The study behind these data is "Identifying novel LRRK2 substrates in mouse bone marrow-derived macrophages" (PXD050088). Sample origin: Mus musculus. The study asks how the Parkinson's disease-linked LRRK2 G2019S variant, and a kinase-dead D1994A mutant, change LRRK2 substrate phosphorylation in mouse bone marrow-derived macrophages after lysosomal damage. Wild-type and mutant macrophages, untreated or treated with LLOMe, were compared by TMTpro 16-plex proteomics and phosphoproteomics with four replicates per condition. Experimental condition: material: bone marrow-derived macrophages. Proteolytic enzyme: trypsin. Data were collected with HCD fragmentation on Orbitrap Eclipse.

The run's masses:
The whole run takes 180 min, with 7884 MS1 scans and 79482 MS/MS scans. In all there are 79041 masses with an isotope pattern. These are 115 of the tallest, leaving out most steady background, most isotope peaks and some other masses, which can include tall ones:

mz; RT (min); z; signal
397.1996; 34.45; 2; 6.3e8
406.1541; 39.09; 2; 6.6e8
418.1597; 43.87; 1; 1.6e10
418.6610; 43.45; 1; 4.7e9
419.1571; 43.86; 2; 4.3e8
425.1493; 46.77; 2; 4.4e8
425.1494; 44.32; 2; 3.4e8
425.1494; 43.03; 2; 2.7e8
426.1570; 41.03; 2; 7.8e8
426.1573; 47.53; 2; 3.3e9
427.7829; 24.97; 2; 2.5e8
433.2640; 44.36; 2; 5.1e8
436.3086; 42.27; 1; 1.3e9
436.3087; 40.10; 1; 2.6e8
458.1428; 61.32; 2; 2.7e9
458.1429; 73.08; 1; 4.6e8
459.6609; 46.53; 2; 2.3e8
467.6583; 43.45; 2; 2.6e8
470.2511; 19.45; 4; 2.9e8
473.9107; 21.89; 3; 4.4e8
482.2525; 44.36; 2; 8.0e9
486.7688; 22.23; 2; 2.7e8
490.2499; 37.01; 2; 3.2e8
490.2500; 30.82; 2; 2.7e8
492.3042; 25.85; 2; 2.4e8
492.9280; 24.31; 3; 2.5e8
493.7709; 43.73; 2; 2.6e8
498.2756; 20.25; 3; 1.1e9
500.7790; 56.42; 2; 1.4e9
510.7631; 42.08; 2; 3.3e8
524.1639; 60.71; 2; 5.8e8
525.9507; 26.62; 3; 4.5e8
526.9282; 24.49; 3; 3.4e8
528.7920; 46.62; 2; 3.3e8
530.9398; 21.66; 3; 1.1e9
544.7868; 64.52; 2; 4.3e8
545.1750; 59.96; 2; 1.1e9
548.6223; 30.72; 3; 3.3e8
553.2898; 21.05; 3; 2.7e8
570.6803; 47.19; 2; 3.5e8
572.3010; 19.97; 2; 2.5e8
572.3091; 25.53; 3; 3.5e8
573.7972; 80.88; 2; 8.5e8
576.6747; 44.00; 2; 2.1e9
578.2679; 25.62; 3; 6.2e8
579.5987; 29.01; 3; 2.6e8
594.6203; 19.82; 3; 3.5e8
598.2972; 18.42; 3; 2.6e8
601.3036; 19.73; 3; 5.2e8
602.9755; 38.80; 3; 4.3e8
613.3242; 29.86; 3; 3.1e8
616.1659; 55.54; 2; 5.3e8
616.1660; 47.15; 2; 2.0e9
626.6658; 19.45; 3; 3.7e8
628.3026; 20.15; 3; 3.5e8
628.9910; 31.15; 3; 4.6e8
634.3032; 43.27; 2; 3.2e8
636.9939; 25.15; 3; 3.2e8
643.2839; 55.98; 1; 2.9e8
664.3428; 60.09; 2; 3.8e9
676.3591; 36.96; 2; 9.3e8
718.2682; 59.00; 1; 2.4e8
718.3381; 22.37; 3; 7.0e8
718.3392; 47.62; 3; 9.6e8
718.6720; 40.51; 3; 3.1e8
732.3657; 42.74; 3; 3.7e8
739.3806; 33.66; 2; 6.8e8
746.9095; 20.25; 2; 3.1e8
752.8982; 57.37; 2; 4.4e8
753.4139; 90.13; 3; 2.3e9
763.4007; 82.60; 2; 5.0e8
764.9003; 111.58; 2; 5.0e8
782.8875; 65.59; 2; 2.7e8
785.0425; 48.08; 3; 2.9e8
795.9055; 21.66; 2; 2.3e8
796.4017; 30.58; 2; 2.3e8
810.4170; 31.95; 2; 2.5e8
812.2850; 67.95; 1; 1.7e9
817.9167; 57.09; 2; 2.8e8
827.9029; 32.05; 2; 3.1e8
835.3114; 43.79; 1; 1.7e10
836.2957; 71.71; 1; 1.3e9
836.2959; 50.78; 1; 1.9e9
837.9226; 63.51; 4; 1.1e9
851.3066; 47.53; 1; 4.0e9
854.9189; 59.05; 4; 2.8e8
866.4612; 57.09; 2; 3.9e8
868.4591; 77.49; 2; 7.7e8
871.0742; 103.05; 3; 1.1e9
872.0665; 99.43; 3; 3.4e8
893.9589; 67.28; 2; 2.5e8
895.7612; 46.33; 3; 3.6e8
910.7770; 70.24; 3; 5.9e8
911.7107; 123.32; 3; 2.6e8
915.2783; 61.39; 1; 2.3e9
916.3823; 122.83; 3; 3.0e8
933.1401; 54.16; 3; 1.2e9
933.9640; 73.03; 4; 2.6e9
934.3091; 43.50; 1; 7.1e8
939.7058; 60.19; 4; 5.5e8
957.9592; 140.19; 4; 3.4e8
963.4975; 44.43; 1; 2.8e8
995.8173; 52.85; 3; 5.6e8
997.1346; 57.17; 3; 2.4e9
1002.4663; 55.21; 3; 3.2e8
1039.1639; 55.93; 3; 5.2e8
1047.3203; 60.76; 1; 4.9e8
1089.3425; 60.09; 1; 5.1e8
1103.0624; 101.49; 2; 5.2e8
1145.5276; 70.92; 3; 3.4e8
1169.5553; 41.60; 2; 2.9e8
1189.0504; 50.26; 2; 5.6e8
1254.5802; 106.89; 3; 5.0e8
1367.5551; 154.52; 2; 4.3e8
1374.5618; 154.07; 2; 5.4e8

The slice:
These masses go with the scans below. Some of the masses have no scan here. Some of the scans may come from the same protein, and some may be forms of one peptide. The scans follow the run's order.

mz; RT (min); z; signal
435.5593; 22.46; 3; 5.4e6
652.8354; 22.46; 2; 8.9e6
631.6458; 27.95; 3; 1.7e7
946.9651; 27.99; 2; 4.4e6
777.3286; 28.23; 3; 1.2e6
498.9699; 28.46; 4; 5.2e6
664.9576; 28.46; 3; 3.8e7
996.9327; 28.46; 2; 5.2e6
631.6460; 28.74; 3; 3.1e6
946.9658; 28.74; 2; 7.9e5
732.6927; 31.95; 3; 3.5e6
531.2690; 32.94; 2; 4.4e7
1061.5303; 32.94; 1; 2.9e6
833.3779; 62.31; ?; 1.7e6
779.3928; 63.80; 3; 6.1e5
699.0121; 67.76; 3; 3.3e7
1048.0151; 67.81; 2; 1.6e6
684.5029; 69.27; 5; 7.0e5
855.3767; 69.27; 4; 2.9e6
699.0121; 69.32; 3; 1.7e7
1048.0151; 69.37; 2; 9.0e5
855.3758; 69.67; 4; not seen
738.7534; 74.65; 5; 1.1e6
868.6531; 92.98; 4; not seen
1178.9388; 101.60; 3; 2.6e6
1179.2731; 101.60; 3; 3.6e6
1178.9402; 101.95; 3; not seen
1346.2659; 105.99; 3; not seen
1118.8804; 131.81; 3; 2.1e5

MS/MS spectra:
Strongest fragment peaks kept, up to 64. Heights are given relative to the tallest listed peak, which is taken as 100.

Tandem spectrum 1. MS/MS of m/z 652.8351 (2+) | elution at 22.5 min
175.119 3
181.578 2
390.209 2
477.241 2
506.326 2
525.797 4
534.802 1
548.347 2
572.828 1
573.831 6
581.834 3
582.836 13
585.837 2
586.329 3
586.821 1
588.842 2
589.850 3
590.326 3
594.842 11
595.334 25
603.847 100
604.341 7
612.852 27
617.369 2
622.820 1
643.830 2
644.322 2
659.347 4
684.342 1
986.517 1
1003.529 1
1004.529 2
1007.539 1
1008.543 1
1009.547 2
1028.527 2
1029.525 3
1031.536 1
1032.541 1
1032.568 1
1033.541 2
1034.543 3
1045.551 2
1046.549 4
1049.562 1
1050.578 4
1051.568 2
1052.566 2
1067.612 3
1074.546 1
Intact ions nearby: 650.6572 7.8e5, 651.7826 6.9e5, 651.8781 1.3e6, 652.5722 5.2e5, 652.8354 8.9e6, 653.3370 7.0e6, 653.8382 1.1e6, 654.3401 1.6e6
Sequence: (+304.21)-SRS(+79.97)LSGTGR [98%]
What each peak is:
175.12: y1
390.21: y4
477.24: y5
590.33: y6
548.35: b2
659.35: y7-H3PO4
617.37: b3-H3PO4
1032.57: b8-H3PO4
603.85: parent-H3PO4²⁺
643.83: parent-H2O²⁺
644.32: parent-NH3²⁺

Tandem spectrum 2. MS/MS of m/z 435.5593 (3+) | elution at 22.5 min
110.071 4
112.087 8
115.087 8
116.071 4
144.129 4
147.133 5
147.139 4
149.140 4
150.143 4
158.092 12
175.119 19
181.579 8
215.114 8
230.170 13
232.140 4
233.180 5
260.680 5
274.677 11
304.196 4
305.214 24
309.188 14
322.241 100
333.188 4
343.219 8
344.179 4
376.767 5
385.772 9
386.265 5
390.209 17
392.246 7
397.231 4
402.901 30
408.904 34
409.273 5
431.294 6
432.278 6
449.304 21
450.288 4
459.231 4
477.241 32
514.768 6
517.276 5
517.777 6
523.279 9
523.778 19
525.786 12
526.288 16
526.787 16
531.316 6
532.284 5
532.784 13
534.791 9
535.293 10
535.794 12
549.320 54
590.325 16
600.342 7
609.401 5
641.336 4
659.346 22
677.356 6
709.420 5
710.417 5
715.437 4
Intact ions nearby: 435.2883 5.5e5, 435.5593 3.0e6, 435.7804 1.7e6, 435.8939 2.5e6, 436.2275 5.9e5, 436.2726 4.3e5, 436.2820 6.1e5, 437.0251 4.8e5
The same neutral mass as scan 1, at another charge and at about the same time. Shared peaks include that scan's y1, y4, y5 and y6.
Sequence: (+304.21)-SRS(+79.97)LSGTGR [98%]
What each peak is:
175.12: y1
232.14: y2
333.19: y3
390.21: y4
477.24: y5
590.33: y6
392.25: b1
274.68: b2²⁺
158.09: y1-NH3
215.11: y2-NH3
459.23: y5-H2O
659.35: y7-H3PO4
531.32: b2-NH3
309.19: b3-H3PO4²⁺
402.90: parent-H3PO4³⁺
112.09: imm. R-NH3
305.21: cleaved tag

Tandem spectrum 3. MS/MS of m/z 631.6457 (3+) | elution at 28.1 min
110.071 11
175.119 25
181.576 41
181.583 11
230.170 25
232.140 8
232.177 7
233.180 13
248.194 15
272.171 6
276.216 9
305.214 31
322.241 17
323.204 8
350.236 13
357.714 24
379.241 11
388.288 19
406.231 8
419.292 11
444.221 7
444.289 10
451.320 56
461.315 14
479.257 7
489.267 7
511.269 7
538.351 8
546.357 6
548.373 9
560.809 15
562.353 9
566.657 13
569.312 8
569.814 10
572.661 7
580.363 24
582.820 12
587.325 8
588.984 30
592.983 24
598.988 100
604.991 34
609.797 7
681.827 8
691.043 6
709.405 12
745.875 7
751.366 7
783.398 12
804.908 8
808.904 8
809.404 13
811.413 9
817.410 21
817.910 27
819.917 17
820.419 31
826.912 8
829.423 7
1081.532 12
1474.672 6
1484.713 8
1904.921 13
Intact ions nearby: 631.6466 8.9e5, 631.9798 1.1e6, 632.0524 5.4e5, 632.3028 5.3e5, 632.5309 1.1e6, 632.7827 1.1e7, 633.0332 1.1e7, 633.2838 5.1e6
Sequence: (+304.21)-RPSS(+79.97)GGEEEEK(+304.21) [95%]
What each peak is:
451.32: y1
580.36: y2
709.41: y3
1081.53: y7
461.32: b1
323.20: b3²⁺
562.35: y2-H2O
357.71: b4-H3PO4²⁺
479.26: b7-H3PO4²⁺
598.99: parent-H3PO4³⁺
305.21: cleaved tag

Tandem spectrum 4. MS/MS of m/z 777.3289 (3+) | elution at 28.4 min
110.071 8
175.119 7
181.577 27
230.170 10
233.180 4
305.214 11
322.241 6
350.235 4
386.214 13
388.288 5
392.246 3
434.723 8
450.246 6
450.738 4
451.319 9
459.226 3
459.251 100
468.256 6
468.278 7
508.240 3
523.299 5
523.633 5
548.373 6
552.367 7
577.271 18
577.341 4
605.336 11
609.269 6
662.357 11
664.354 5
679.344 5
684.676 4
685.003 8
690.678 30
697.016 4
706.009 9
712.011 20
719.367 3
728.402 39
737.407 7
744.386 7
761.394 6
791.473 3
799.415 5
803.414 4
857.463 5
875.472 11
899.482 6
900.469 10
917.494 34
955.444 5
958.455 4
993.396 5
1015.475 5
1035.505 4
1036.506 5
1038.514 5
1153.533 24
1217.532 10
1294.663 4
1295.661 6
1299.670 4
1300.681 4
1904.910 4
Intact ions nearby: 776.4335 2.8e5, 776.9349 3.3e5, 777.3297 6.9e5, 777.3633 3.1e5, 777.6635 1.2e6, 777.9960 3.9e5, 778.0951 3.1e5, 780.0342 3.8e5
Sequence: (+304.21)-YHGHSM(+15.99)S(+79.97)DPGVS(+79.97)YRTR [30%]; else (+304.21)-YHGHS(+79.97)M(+15.99)SDPGVS(+79.97)YRTR [20%]; else (+304.21)-YHGHSM(+15.99)S(+79.97)DPGVSYRT(+79.97)R [20%]; else (+304.21)-YHGHS(+79.97)M(+15.99)SDPGVSYRT(+79.97)R [15%]
What each peak is for the leading candidate:
175.12: y1
1015.48: y8
508.24: y8²⁺
468.28: b1
605.34: b2
662.36: b3
799.42: b4
664.35: y5-H3PO4
917.49: y8-H3PO4
459.25: y8-H3PO4²⁺
434.72: b5-H2O²⁺
1217.53: b8-H3PO4
609.27: b8-H3PO4²⁺
577.34: a2
110.07: imm. H
305.21: cleaved tag

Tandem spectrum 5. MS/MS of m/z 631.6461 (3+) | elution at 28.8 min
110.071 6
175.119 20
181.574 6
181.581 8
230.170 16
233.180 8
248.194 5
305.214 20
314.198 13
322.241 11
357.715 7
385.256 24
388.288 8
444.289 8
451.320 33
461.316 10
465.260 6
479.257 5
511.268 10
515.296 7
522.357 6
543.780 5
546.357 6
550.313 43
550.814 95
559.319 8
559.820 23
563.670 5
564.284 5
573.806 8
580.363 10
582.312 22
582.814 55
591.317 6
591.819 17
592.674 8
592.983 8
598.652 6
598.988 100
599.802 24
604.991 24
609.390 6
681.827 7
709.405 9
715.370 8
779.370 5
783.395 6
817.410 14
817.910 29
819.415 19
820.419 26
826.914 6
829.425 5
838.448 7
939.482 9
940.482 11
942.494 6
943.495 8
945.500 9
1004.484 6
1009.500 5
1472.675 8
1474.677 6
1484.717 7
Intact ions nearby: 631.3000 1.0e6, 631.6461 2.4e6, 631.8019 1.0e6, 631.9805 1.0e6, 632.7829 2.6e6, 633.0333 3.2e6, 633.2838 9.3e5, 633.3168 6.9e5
Same precursor as scan 3. A modification may sit on another residue here, which would move the fragments between the two sites. Shared peaks include scan 3's b1, y1, y2 and y3.
Sequence: (+304.21)-RPS(+79.97)SGGEEEEK(+304.21) [95%]
What each peak is:
451.32: y1
580.36: y2
709.41: y3
838.45: y4
461.32: b1
314.20: b3-H3PO4²⁺
357.72: b4-H3PO4²⁺
479.26: b7-H3PO4²⁺
543.78: b8-H3PO4²⁺
598.99: parent-H3PO4³⁺
305.21: cleaved tag

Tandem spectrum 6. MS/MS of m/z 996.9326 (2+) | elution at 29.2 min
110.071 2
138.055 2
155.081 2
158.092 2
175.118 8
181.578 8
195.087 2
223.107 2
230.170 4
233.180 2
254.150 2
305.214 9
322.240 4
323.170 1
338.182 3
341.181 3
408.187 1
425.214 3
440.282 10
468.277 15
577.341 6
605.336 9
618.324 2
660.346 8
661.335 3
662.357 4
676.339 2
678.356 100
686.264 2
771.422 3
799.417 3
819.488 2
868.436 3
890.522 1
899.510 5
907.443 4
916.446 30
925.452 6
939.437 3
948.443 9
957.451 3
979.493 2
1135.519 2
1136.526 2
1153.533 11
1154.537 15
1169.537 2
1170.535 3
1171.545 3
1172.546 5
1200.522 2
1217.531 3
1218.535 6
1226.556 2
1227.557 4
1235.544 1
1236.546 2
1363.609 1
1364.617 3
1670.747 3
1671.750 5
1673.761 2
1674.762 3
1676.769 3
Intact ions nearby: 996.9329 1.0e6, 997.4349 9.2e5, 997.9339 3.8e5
Sequence: (+304.21)-YHGHS(+79.97)M(+15.99)SDPGVSYR [70%]; else (+304.21)-YHGHSM(+15.99)S(+79.97)DPGVSYR [30%]
What each peak is for the leading candidate:
175.12: y1
338.18: y2
425.21: y3
678.36: y6
468.28: b1
605.34: b2
662.36: b3
799.42: b4
158.09: y1-NH3
408.19: y3-NH3
660.35: y6-H2O
661.34: y6-NH3
868.44: b5-H3PO4
1217.53: b8-H3PO4
440.28: a1
577.34: a2
771.42: a4
155.08: internal PG
195.09: internal HG
254.15: internal PGV
341.18: internal PGVS
110.07: imm. H
305.21: cleaved tag

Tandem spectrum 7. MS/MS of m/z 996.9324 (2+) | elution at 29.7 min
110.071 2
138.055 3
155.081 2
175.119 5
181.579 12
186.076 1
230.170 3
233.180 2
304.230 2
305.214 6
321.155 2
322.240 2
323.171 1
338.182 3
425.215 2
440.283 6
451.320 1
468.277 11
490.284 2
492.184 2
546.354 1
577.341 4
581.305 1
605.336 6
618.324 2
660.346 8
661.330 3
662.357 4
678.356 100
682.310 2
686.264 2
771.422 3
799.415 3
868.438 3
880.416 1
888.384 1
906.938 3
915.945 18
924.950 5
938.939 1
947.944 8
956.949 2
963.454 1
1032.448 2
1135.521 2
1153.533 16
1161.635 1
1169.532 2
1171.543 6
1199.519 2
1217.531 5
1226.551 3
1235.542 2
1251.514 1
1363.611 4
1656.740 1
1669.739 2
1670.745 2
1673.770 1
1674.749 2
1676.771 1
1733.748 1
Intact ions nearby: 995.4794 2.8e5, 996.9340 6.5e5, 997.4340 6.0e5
Sequence: (+304.21)-YHGHS(+79.97)M(+15.99)SDPGVSYR [98%]
What each peak is:
175.12: y1
338.18: y2
425.22: y3
581.31: y5
678.36: y6
880.42: y8
468.28: b1
605.34: b2
662.36: b3
799.42: b4
321.16: y2-NH3
660.35: y6-H2O
661.33: y6-NH3
963.45: y9-CH4SO
868.44: b5-H3PO4
1217.53: b8-H3PO4
1251.51: b8-CH4SO
440.28: a1
577.34: a2
771.42: a4
947.94: parent-H3PO4²⁺
155.08: internal PG
110.07: imm. H
305.21: cleaved tag

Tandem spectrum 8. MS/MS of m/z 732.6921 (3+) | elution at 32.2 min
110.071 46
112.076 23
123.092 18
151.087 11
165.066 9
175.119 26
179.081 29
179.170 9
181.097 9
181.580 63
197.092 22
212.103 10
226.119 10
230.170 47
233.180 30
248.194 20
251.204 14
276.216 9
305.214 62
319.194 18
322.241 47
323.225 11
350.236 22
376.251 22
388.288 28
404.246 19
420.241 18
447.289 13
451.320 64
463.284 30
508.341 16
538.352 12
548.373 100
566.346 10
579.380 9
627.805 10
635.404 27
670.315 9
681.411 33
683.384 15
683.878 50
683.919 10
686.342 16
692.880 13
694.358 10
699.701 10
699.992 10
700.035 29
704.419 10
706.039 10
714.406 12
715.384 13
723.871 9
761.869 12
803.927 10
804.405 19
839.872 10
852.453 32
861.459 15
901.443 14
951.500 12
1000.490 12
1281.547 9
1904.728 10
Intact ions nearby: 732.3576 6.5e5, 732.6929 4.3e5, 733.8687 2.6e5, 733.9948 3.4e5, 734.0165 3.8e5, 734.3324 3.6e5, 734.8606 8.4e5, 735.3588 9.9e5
Sequence: (+42.01)-PGPTPSGTNVGSSGRS(+79.97)PSK(+304.21) [45%]; else (+42.01)-PGPTPS(+79.97)GTNVGSSGRSPSK(+304.21) [10%]; else (+42.01)-PGPTPSGTNVGS(+79.97)SGRSPSK(+304.21) [5%]; else (+42.01)-PGPTPSGTNVGSS(+79.97)GRSPSK(+304.21) [5%]; else other [35%]
What each peak is for the leading candidate:
451.32: y1
538.35: y2
635.40: y3
901.44: y15²⁺
1000.49: y17²⁺
686.34: y18³⁺
197.09: b2
704.42: y4-H3PO4
803.93: y14-H3PO4²⁺
852.45: y15-H3PO4²⁺
951.50: y17-H3PO4²⁺
179.08: b2-H2O
112.08: a1
700.04: parent-H3PO4³⁺
305.21: cleaved tag

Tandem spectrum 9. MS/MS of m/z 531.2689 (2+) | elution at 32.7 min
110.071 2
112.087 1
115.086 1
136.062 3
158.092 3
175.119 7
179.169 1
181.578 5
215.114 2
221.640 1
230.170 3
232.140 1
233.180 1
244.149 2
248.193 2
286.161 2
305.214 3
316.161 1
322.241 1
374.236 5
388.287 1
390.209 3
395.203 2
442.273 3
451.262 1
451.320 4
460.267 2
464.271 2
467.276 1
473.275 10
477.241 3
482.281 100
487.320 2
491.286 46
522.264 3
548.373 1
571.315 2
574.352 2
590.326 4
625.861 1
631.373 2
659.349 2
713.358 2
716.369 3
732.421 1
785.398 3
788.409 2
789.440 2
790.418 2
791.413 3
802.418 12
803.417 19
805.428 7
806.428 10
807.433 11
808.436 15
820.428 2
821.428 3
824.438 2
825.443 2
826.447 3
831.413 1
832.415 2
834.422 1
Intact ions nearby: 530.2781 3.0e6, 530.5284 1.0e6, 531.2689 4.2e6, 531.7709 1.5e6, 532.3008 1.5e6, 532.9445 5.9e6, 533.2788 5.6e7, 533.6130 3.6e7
Compared with scan 1, the neutral mass is about 243.13 Da lighter. Recurring here: that scan's y1, y4, y5 and y6.
Sequence: (+304.21)-S(+79.97)LSGTGR [98%]
What each peak is:
175.12: y1
232.14: y2
390.21: y4
477.24: y5
590.33: y6
158.09: y1-NH3
215.11: y2-NH3
316.16: y3-NH3
487.32: b2-H3PO4
574.35: b3-H3PO4
631.37: b4-H3PO4
732.42: b5-H3PO4
789.44: b6-H3PO4
482.28: parent-H3PO4²⁺
522.26: parent-H2O²⁺
112.09: imm. R-NH3
305.21: cleaved tag

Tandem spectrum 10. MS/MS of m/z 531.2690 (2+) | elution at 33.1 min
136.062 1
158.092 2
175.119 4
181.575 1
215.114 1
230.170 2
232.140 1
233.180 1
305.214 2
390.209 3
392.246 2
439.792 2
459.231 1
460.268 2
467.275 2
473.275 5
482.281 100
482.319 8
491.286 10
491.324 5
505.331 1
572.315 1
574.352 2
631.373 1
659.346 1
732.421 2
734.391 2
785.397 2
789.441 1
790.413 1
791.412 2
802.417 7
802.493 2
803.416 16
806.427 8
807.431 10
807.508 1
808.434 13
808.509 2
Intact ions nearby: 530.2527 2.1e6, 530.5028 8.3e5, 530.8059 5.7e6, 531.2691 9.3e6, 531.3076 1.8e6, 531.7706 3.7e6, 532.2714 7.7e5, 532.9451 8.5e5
Same precursor as scan 9 and at about the same time. A modification may sit on another residue here, which would move the fragments between the two sites. The peaks in common include scan 9's y1, y2 and y4.
Sequence: (+304.21)-SLS(+79.97)GTGR [90%]; else (+304.21)-SIS(+79.97)ASGR [10%]
What each peak is for the leading candidate:
175.12: y1
232.14: y2
390.21: y4
392.25: b1
505.33: b2
158.09: y1-NH3
215.11: y2-NH3
459.23: y5-H3PO4
572.32: y6-H3PO4
574.35: b3-H3PO4
631.37: b4-H3PO4
732.42: b5-H3PO4
789.44: b6-H3PO4
482.28: parent-H3PO4²⁺
305.21: cleaved tag

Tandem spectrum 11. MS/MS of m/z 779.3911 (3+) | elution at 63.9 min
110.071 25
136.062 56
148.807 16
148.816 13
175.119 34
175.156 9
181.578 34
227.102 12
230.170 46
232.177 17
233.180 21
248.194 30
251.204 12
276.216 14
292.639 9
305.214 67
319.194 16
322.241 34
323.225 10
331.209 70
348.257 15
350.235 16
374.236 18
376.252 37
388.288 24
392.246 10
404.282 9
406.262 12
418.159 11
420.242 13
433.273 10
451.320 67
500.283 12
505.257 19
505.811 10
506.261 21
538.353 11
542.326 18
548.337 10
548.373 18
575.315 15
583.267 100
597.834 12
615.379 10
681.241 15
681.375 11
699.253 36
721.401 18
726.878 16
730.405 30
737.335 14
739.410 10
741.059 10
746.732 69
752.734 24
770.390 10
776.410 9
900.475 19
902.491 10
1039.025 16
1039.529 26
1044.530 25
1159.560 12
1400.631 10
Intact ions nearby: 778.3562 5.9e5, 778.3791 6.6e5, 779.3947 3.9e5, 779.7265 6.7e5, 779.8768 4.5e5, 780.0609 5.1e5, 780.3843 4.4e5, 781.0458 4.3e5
Sequence: (+304.21)-TK(+304.21)GDS(+79.97)DEEVIQDGVR [99%]
What each peak is:
175.12: y1
331.21: y3
1044.53: y9
1159.56: y10
406.26: b1
505.81: b4²⁺
1400.63: y13-H3PO4
597.83: b6-H3PO4²⁺
726.88: b8-H3PO4²⁺
776.41: b9-H3PO4²⁺
746.73: parent-H3PO4³⁺
305.21: cleaved tag

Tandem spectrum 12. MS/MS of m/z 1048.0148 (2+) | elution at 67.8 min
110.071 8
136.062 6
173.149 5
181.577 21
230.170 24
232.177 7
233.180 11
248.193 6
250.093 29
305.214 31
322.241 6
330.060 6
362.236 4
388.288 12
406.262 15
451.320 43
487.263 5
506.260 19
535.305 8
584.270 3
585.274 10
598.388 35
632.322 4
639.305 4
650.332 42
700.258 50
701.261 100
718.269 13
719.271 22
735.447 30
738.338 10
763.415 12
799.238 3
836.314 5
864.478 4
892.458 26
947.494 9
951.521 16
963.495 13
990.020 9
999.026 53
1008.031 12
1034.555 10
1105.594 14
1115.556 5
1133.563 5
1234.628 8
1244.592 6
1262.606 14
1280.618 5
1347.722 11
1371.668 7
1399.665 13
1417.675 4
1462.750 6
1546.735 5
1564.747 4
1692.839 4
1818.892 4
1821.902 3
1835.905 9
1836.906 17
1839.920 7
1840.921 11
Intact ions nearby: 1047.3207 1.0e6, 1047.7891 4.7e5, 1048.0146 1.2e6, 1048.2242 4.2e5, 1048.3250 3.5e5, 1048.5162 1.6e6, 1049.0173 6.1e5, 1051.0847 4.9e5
Sequence: (+304.21)-TEDLEAT(+79.97)SEHFK(+304.21) [90%]; else (+304.21)-TEDLEATS(+79.97)EHFK(+304.21) [10%]
What each peak is for the leading candidate:
451.32: y1
598.39: y2
735.45: y3
951.52: y5
406.26: b1
535.31: b2
650.33: b3
763.42: b4
892.46: b5
963.50: b6
1034.56: y6-H3PO4
1105.59: y7-H3PO4
1234.63: y8-H3PO4
1347.72: y9-H3PO4
1462.75: y10-H3PO4
632.32: b3-H2O
1133.56: b8-H3PO4
1262.61: b9-H3PO4
1399.67: b10-H3PO4
1546.74: b11-H3PO4
999.03: parent-H3PO4²⁺
110.07: imm. H
305.21: cleaved tag

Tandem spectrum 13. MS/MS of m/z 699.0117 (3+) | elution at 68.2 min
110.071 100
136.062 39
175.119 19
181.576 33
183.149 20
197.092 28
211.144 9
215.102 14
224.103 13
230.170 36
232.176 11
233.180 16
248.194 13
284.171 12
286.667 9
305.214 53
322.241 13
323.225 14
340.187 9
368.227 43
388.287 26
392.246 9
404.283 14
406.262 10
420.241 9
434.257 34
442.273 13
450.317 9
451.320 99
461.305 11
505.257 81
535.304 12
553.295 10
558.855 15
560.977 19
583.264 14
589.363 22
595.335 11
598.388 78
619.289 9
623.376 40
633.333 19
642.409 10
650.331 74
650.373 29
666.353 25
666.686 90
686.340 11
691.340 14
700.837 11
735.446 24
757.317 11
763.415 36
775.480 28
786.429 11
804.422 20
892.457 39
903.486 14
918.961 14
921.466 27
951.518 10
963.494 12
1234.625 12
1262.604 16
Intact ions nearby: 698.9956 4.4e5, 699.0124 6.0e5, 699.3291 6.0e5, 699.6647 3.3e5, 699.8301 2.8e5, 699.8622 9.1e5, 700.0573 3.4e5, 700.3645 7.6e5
The same neutral mass as scan 12, at another charge and at about the same time. Recurring here: scan 12's b3, b4, b5, b6, y1, y2, y3 and y5.
Sequence: (+304.21)-TEDLEAT(+79.97)SEHFK(+304.21) [90%]; else (+304.21)-TEDLEATS(+79.97)EHFK(+304.21) [10%]
What each peak is for the leading candidate:
451.32: y1
598.39: y2
735.45: y3
368.23: y3²⁺
951.52: y5
406.26: b1
535.30: b2
650.33: b3
763.42: b4
892.46: b5
963.49: b6
553.30: y7-H3PO4²⁺
1262.60: b9-H3PO4
666.35: parent-H3PO4³⁺
110.07: imm. H
305.21: cleaved tag

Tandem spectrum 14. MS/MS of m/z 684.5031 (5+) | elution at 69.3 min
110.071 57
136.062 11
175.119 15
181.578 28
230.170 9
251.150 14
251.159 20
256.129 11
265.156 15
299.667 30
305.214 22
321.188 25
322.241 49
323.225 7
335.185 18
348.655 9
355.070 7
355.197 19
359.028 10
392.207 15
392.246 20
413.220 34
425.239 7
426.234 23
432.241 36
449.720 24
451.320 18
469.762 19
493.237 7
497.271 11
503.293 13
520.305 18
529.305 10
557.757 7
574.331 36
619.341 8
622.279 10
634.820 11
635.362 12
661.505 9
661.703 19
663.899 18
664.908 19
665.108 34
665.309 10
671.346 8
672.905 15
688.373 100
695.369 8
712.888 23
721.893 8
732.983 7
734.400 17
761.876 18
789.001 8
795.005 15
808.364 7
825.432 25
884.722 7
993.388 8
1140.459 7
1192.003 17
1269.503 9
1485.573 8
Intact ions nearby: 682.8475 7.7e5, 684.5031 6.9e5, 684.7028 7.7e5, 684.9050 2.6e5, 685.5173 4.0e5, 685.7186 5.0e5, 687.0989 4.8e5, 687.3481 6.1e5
Sequence: (+304.21)-SHS(+79.97)ANDSEEFFREDDSGADLHNATNLR [99%]
What each peak is:
175.12: y1
503.29: y4
574.33: y5
688.37: y6
825.43: y7
413.22: y7²⁺
469.76: y8²⁺
634.82: y12²⁺
808.36: y21³⁺
884.72: y23³⁺
392.25: b1
529.31: b2
265.16: b2²⁺
348.66: b3²⁺
671.35: y6-NH3
299.67: b3-H3PO4²⁺
335.19: b4-H3PO4²⁺
392.21: b5-H3PO4²⁺
449.72: b6-H3PO4²⁺
493.24: b7-H3PO4²⁺
557.76: b8-H3PO4²⁺
622.28: b9-H3PO4²⁺
1192.00: b19-H3PO4²⁺
664.91: parent-H3PO4⁵⁺
251.15: internal LH
110.07: imm. H
305.21: cleaved tag
665.11: parent-H3PO4⁵⁺+i
665.31: parent-H3PO4⁵⁺+2i

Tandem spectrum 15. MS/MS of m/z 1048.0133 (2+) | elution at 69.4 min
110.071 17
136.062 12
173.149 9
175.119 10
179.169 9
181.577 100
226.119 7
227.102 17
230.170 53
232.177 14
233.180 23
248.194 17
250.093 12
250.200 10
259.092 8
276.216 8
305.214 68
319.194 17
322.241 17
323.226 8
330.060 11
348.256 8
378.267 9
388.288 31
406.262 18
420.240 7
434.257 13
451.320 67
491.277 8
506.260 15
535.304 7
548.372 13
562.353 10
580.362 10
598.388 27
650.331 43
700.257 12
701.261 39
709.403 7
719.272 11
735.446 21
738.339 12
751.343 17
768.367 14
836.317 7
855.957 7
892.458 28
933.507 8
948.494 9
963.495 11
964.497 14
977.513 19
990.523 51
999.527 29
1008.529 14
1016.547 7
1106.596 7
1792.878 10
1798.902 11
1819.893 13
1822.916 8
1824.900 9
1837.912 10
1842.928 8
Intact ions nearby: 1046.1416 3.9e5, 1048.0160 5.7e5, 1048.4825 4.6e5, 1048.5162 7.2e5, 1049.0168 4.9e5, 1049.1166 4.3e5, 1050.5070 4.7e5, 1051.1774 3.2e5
The same neutral mass as scan 13, in a different charge state. A modification may sit on another residue here, which would move the fragments between the two sites. The peaks in common include scan 13's b1, b2, b3, b5, b6, y1, y2 and y3.
Sequence: (+304.21)-TEDLEATS(+79.97)EHFK(+304.21) [85%]; else (+304.21)-TEDLEAT(+79.97)SEHFK(+304.21) [15%]
What each peak is for the leading candidate:
451.32: y1
598.39: y2
735.45: y3
406.26: b1
535.30: b2
650.33: b3
892.46: b5
963.50: b6
933.51: y5-H3PO4
378.27: a1
110.07: imm. H
305.21: cleaved tag

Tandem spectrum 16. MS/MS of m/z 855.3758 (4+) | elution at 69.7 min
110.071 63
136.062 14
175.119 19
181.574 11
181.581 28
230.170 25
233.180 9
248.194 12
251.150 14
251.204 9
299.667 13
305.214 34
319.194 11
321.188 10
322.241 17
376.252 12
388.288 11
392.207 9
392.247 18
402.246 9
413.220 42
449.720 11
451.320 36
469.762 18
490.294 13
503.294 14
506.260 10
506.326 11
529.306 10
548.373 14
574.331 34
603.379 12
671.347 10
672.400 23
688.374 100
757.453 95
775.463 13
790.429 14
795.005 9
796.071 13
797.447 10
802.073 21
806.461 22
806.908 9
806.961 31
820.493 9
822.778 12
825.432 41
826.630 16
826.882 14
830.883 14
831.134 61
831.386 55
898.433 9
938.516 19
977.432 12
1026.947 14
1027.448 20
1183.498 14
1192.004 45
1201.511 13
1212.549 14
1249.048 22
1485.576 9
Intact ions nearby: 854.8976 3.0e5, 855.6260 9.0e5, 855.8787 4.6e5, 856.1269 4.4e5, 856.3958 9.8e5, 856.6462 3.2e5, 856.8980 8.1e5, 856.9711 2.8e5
The same neutral mass as scan 14, in a different charge state and at about the same time. Recurring here: that scan's b2, y1, y4, y5, y6, y7, y7²⁺ and y8²⁺.
Sequence: (+304.21)-SHS(+79.97)ANDSEEFFREDDSGADLHNATNLR [99%]
What each peak is:
175.12: y1
402.25: y3
503.29: y4
574.33: y5
688.37: y6
825.43: y7
413.22: y7²⁺
938.52: y8
469.76: y8²⁺
392.25: b1
529.31: b2
671.35: y6-NH3
299.67: b3-H3PO4²⁺
392.21: b5-H3PO4²⁺
898.43: b6-H3PO4
449.72: b6-H3PO4²⁺
1026.95: b15-H3PO4²⁺
1192.00: b19-H3PO4²⁺
830.88: parent-H3PO4⁴⁺
110.07: imm. H
305.21: cleaved tag
1027.45: b15-H3PO4²⁺+i

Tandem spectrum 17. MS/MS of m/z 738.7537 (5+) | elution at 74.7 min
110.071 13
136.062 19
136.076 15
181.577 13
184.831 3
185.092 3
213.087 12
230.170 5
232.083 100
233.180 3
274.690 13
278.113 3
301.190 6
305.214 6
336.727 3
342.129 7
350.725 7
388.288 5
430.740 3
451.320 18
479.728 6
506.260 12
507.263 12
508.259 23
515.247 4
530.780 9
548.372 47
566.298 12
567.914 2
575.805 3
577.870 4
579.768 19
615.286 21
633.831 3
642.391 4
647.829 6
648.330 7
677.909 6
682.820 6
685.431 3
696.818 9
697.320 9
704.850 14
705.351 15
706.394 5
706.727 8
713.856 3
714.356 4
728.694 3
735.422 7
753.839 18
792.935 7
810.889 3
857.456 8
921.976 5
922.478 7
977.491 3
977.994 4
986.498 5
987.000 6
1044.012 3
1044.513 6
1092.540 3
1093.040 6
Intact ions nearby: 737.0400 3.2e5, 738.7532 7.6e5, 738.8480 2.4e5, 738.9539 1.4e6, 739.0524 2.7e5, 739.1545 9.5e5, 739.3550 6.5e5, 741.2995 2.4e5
Sequence: (+304.21)-RAS(+79.97)VC(+57.02)AEAYNPDEEEDDAESRIIHPK(+304.21) [99%]
What each peak is:
451.32: y1
548.37: y2
274.69: y2²⁺
685.43: y3
577.87: y7²⁺
642.39: y8²⁺
677.91: y9²⁺
735.42: y10²⁺
792.94: y11²⁺
857.46: y12²⁺
921.98: y13²⁺
986.50: y14²⁺
1044.01: y15²⁺
1092.54: y16²⁺
728.69: y16³⁺
479.73: b5²⁺
515.25: b6²⁺
579.77: b7²⁺
615.29: b8²⁺
696.82: b9²⁺
753.84: b10²⁺
977.49: y14-H2O²⁺
977.99: y14-NH3²⁺
301.19: b3-H3PO4²⁺
350.73: b4-H3PO4²⁺
430.74: b5-H3PO4²⁺
530.78: b7-H3PO4²⁺
566.30: b8-H3PO4²⁺
647.83: b9-H3PO4²⁺
704.85: b10-H3PO4²⁺
810.89: b12-H3PO4²⁺
185.09: internal PD-CO
213.09: internal PD
278.11: internal YN
342.13: internal PDE
110.07: imm. H
136.08: imm. Y
305.21: cleaved tag
648.33: b9-H3PO4²⁺+i
697.32: b9²⁺+i
705.35: b10-H3PO4²⁺+i
922.48: y13²⁺+i
987.00: y14²⁺+i
1044.51: y15²⁺+i
1093.04: y16²⁺+i

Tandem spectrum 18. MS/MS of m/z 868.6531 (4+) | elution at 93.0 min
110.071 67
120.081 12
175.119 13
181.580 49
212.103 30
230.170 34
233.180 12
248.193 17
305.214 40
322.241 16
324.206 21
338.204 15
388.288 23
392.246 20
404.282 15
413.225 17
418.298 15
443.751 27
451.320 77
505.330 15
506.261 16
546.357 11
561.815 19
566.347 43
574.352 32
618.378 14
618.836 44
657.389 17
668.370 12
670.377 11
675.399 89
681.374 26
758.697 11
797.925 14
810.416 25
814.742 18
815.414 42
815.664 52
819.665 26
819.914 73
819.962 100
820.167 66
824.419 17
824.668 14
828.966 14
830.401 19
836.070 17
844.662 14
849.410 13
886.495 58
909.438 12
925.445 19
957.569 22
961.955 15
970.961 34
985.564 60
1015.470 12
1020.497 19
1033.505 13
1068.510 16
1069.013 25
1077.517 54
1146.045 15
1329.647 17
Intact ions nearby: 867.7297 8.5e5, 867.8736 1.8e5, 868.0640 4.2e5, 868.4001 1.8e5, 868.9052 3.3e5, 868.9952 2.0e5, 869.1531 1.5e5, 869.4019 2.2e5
Sequence: (+304.21)-SLS(+79.97)TPNVHNVSSS(+79.97)RPDLSGFDEDDK(+304.21) [30%]; else (+304.21)-SLS(+79.97)TPNVHNVSS(+79.97)SRPDLSGFDEDDK(+304.21) [20%]; else (+304.21)-SLS(+79.97)TPNVHNVS(+79.97)SSRPDLSGFDEDDK(+304.21) [15%]; else (+304.21)-SLST(+79.97)PNVHNVSSS(+79.97)RPDLSGFDEDDK(+304.21) [10%]; else other [25%]
What each peak is for the leading candidate:
451.32: y1
566.35: y2
681.37: y3
810.42: y4
925.45: y5
1329.65: y9
849.41: y12²⁺
392.25: b1
505.33: b2
970.96: y15-H3PO4²⁺
1020.50: y16-H3PO4²⁺
1077.52: y17-H3PO4²⁺
1146.05: y18-H3PO4²⁺
574.35: b3-H3PO4
675.40: b4-H3PO4
886.50: b6-H3PO4
985.56: b7-H3PO4
561.82: b8-H3PO4²⁺
618.84: b9-H3PO4²⁺
668.37: b10-H3PO4²⁺
212.10: internal PN
110.07: imm. H
120.08: imm. F
305.21: cleaved tag

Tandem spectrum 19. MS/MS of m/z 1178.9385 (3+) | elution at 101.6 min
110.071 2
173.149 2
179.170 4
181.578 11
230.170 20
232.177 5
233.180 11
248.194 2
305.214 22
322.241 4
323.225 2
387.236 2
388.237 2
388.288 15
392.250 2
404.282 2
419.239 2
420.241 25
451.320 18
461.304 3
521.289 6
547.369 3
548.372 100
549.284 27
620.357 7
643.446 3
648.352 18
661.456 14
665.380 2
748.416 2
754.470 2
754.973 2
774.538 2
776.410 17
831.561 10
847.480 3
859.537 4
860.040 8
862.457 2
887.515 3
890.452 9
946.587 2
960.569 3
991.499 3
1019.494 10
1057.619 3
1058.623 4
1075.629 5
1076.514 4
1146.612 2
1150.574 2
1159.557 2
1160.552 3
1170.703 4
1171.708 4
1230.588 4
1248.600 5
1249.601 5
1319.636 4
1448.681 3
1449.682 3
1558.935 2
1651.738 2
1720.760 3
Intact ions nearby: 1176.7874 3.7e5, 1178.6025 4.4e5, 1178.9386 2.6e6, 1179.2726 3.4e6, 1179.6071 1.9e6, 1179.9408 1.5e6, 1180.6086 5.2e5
Sequence: (+304.21)-DEVQNEGTAAES(+79.97)DSPLK(+304.21)EDGLLPK(+304.21) [55%]; else (+304.21)-DEVQNEGTAAESDS(+79.97)PLK(+304.21)EDGLLPK(+304.21) [45%]
What each peak is for the leading candidate:
451.32: y1
548.37: y2
661.46: y3
774.54: y4
831.56: y5
946.59: y6
1075.63: y7
754.47: y8²⁺
859.54: y10²⁺
960.57: y12²⁺
420.24: b1
549.28: b2
648.35: b3
776.41: b4
890.45: b5
1019.49: b6
1076.51: b7
1248.60: b9
1319.64: b10
1448.68: b11
1230.59: b17²⁺
643.45: y3-H2O
1057.62: y7-H2O
1159.56: b8-H2O
392.25: a1
521.29: a2
620.36: a3
748.42: a4
862.46: a5
991.50: a6
887.52: internal PLK(+304.21)ED
305.21: cleaved tag
754.97: y8²⁺+i
860.04: y10²⁺+i
1160.55: b8-H2O+i
1249.60: b9+i
1449.68: b11+i

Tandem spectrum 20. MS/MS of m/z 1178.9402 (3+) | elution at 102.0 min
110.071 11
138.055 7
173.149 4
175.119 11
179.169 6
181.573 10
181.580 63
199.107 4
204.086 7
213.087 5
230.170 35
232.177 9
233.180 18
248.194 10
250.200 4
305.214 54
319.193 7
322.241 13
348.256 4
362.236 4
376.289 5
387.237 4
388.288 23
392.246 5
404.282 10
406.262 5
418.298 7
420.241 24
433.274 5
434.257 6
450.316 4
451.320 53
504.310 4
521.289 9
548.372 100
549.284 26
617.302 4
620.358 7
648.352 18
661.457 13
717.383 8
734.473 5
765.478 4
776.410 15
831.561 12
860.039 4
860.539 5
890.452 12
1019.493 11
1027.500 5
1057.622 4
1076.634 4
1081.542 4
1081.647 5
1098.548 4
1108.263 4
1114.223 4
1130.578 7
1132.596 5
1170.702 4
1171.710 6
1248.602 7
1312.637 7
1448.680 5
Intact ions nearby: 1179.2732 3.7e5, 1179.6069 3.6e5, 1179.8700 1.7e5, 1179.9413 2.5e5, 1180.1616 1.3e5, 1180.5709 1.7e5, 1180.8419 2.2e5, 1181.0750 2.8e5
Sequence: (+304.21)-DEVQNEGTAAESDS(+79.97)PLK(+304.21)EDGLLPK(+304.21) [70%]; else (+304.21)-DEVQNEGTAAES(+79.97)DSPLK(+304.21)EDGLLPK(+304.21) [25%]
What each peak is for the leading candidate:
451.32: y1
548.37: y2
661.46: y3
831.56: y5
420.24: b1
549.28: b2
648.35: b3
776.41: b4
890.45: b5
1019.49: b6
1248.60: b9
1448.68: b11
1057.62: y7-H2O
392.25: a1
521.29: a2
620.36: a3
305.21: cleaved tag

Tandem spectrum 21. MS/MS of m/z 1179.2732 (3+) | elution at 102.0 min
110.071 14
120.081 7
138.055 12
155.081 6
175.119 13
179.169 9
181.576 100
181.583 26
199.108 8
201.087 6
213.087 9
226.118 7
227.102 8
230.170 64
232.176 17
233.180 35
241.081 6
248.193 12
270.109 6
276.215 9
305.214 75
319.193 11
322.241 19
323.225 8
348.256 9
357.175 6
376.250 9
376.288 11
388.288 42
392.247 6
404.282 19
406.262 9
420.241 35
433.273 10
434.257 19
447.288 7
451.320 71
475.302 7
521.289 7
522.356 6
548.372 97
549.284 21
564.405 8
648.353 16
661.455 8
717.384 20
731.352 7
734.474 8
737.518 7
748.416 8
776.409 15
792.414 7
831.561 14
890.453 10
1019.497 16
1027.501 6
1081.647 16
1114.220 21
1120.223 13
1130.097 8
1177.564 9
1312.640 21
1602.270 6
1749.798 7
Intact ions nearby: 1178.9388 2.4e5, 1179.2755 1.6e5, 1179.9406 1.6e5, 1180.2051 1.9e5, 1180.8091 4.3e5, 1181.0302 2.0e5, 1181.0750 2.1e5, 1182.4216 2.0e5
Sequence: (+304.21)-DEVQNEGTAAESDS(+79.97)PLK(+304.21)EDGLLPK(+304.21) as its M+1 isotope [60%]; else (+304.21)-DEVQNEGTAAES(+79.97)DSPLK(+304.21)EDGLLPK(+304.21) as its M+1 isotope [25%]; else other [15%]
What each peak is for the leading candidate:
451.32: y1
548.37: y2
661.46: y3
831.56: y5
420.24: b1
549.28: b2
648.35: b3
776.41: b4
890.45: b5
1019.50: b6
1177.56: b8
392.25: a1
521.29: a2
748.42: a4
357.18: internal EVQ
305.21: cleaved tag

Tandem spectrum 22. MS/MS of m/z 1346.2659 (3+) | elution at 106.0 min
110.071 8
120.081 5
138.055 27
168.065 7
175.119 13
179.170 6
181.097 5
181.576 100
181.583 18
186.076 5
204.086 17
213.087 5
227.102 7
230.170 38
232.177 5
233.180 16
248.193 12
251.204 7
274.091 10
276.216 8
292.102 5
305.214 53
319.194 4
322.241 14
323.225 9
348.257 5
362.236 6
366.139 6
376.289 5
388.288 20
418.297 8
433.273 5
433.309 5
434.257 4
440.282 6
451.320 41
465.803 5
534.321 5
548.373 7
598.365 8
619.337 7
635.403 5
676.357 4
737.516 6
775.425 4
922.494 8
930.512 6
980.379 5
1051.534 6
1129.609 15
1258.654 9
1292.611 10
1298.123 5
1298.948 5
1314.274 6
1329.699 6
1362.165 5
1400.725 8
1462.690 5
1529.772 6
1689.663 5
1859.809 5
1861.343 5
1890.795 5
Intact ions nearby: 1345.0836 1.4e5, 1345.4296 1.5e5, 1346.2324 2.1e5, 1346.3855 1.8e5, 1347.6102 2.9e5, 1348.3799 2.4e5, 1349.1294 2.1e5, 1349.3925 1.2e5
Sequence: (+304.21)-GVNFAEEPM(+15.99)RSDS(+79.97)ENGEEEEAAEAGAFNAPVINR [45%]; else (+304.21)-GVNFAEEPM(+15.99)RS(+79.97)DSENGEEEEAAEAGAFNAPVINR [45%]
What each peak is for the leading candidate:
175.12: y1
598.37: y5
930.51: y8
1129.61: y11
1258.65: y12
1329.70: y13
1400.73: y14
1529.77: y15
362.24: b1
922.49: b6
1051.53: b7
433.31: a2
120.08: imm. F
305.21: cleaved tag

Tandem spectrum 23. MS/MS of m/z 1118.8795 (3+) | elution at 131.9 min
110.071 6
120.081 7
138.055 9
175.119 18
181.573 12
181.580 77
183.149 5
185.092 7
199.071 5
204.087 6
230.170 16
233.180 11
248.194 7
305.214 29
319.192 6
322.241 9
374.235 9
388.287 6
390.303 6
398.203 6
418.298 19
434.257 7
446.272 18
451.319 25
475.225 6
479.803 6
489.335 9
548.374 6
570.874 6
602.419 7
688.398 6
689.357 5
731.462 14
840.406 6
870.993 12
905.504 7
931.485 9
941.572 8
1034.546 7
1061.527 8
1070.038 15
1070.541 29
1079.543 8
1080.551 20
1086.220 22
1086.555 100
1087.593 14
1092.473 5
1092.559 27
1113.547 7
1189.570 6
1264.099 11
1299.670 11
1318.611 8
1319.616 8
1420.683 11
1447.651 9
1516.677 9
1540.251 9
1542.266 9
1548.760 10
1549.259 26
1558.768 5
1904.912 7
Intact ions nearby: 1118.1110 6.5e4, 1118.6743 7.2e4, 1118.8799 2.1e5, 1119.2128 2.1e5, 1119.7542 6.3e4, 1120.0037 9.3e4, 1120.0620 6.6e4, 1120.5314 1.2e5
Sequence: (+304.21)-LALEARPLLSQEDS(+79.97)EEEENELEALSR [99%]
What each peak is:
175.12: y1
446.27: y4
688.40: y6
931.49: y8
1189.57: y10
1318.61: y11
1447.65: y12
418.30: b1
489.34: b2
602.42: b3
731.46: b4
479.80: b6²⁺
870.99: b13²⁺
1516.68: y13-H3PO4
941.57: b6-NH3
905.50: b14-H3PO4²⁺
1034.55: b16-H3PO4²⁺
390.30: a1
1086.22: parent-H3PO4³⁺
305.21: cleaved tag
1319.62: y11+i

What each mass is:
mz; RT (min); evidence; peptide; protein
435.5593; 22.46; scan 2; (+304.21)-SRS(+79.97)LSGTGR; Uncharacterized protein KIAA0930 homolog (Q3UE31)
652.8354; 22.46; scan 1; (+304.21)-SRS(+79.97)LSGTGR; Uncharacterized protein KIAA0930 homolog (Q3UE31)
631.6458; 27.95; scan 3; (+304.21)-RPSS(+79.97)GGEEEEK(+304.21); Ccar2
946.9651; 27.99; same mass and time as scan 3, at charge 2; (+304.21)-RPSS(+79.97)GGEEEEK(+304.21); Ccar2
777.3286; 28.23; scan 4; (+304.21)-YHGHSM(+15.99)S(+79.97)DPGVS(+79.97)YRTR (site uncertain); Pdha1
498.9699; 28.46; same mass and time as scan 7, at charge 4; (+304.21)-YHGHS(+79.97)M(+15.99)SDPGVSYR; Pdha1
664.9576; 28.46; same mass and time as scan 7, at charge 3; (+304.21)-YHGHS(+79.97)M(+15.99)SDPGVSYR; Pdha1
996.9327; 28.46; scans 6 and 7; (+304.21)-YHGHS(+79.97)M(+15.99)SDPGVSYR; Pdha1
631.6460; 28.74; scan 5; (+304.21)-RPS(+79.97)SGGEEEEK(+304.21); Ccar2
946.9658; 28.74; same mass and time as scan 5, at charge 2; (+304.21)-RPS(+79.97)SGGEEEEK(+304.21); Ccar2
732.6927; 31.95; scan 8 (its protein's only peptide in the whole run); (+42.01)-PGPTPSGTNVGSSGRS(+79.97)PSK(+304.21) (only a guess); Sec61b, if the peptide is right (rests on one peptide)
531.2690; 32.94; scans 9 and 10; (+304.21)-S(+79.97)LSGTGR; Uncharacterized protein KIAA0930 homolog (Q3UE31)
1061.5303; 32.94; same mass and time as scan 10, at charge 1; (+304.21)-SLS(+79.97)GTGR; Uncharacterized protein KIAA0930 homolog (Q3UE31)
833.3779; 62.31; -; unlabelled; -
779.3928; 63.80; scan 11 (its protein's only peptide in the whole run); (+304.21)-TK(+304.21)GDS(+79.97)DEEVIQDGVR; Isca1 (rests on one peptide)
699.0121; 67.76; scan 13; (+304.21)-TEDLEAT(+79.97)SEHFK(+304.21) (site uncertain); Vamp8
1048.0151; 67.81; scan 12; (+304.21)-TEDLEAT(+79.97)SEHFK(+304.21) (site uncertain); Vamp8
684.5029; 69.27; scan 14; (+304.21)-SHS(+79.97)ANDSEEFFREDDSGADLHNATNLR; Uncharacterized protein KIAA0930 homolog (Q3UE31)
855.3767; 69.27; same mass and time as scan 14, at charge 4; (+304.21)-SHS(+79.97)ANDSEEFFREDDSGADLHNATNLR; Uncharacterized protein KIAA0930 homolog (Q3UE31)
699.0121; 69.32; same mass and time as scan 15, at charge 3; (+304.21)-TEDLEATS(+79.97)EHFK(+304.21) (site uncertain); Vamp8
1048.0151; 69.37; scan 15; (+304.21)-TEDLEATS(+79.97)EHFK(+304.21) (site uncertain); Vamp8
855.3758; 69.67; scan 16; (+304.21)-SHS(+79.97)ANDSEEFFREDDSGADLHNATNLR; Uncharacterized protein KIAA0930 homolog (Q3UE31)
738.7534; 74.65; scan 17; (+304.21)-RAS(+79.97)VC(+57.02)AEAYNPDEEEDDAESRIIHPK(+304.21); Prkar2b
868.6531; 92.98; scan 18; (+304.21)-SLS(+79.97)TPNVHNVSSS(+79.97)RPDLSGFDEDDK(+304.21) (only a guess); Kif13a, if the peptide is right
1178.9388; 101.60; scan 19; (+304.21)-DEVQNEGTAAES(+79.97)DSPLK(+304.21)EDGLLPK(+304.21) (site uncertain); Ccar2
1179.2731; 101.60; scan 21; (+304.21)-DEVQNEGTAAESDS(+79.97)PLK(+304.21)EDGLLPK(+304.21) as its M+1 isotope (site uncertain); Ccar2
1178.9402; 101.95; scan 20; (+304.21)-DEVQNEGTAAESDS(+79.97)PLK(+304.21)EDGLLPK(+304.21) (site uncertain); Ccar2
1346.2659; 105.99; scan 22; (+304.21)-GVNFAEEPM(+15.99)RSDS(+79.97)ENGEEEEAAEAGAFNAPVINR (site uncertain); Prkar2b
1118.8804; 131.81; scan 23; (+304.21)-LALEARPLLSQEDS(+79.97)EEEENELEALSR; Kif13a

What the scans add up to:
- Scans 1, 2, 9, 10, 14 and 16: 3 peptides of Uncharacterized protein KIAA0930 homolog (Q3UE31). These scans cover residues 322-357 of its 404 residues.
- Scans 3, 5, 19, 20 and 21: 2 peptides of Cell cycle and apoptosis regulator protein 2 (Ccar2, Q8VDP4). These scans cover residues 599-633 of its 922 residues.
- Scans 4, 6 and 7: 2 peptides of Pyruvate dehydrogenase E1 component subunit alpha, somatic form, mitochondrial (Pdha1, P35486). These scans cover residues 289-304 of its 390 residues.
- Scans 17 and 22: 2 peptides of cAMP-dependent protein kinase type II-beta regulatory subunit (Prkar2b, P31324). These scans cover residues 73-106 and 110-135 of its 416 residues.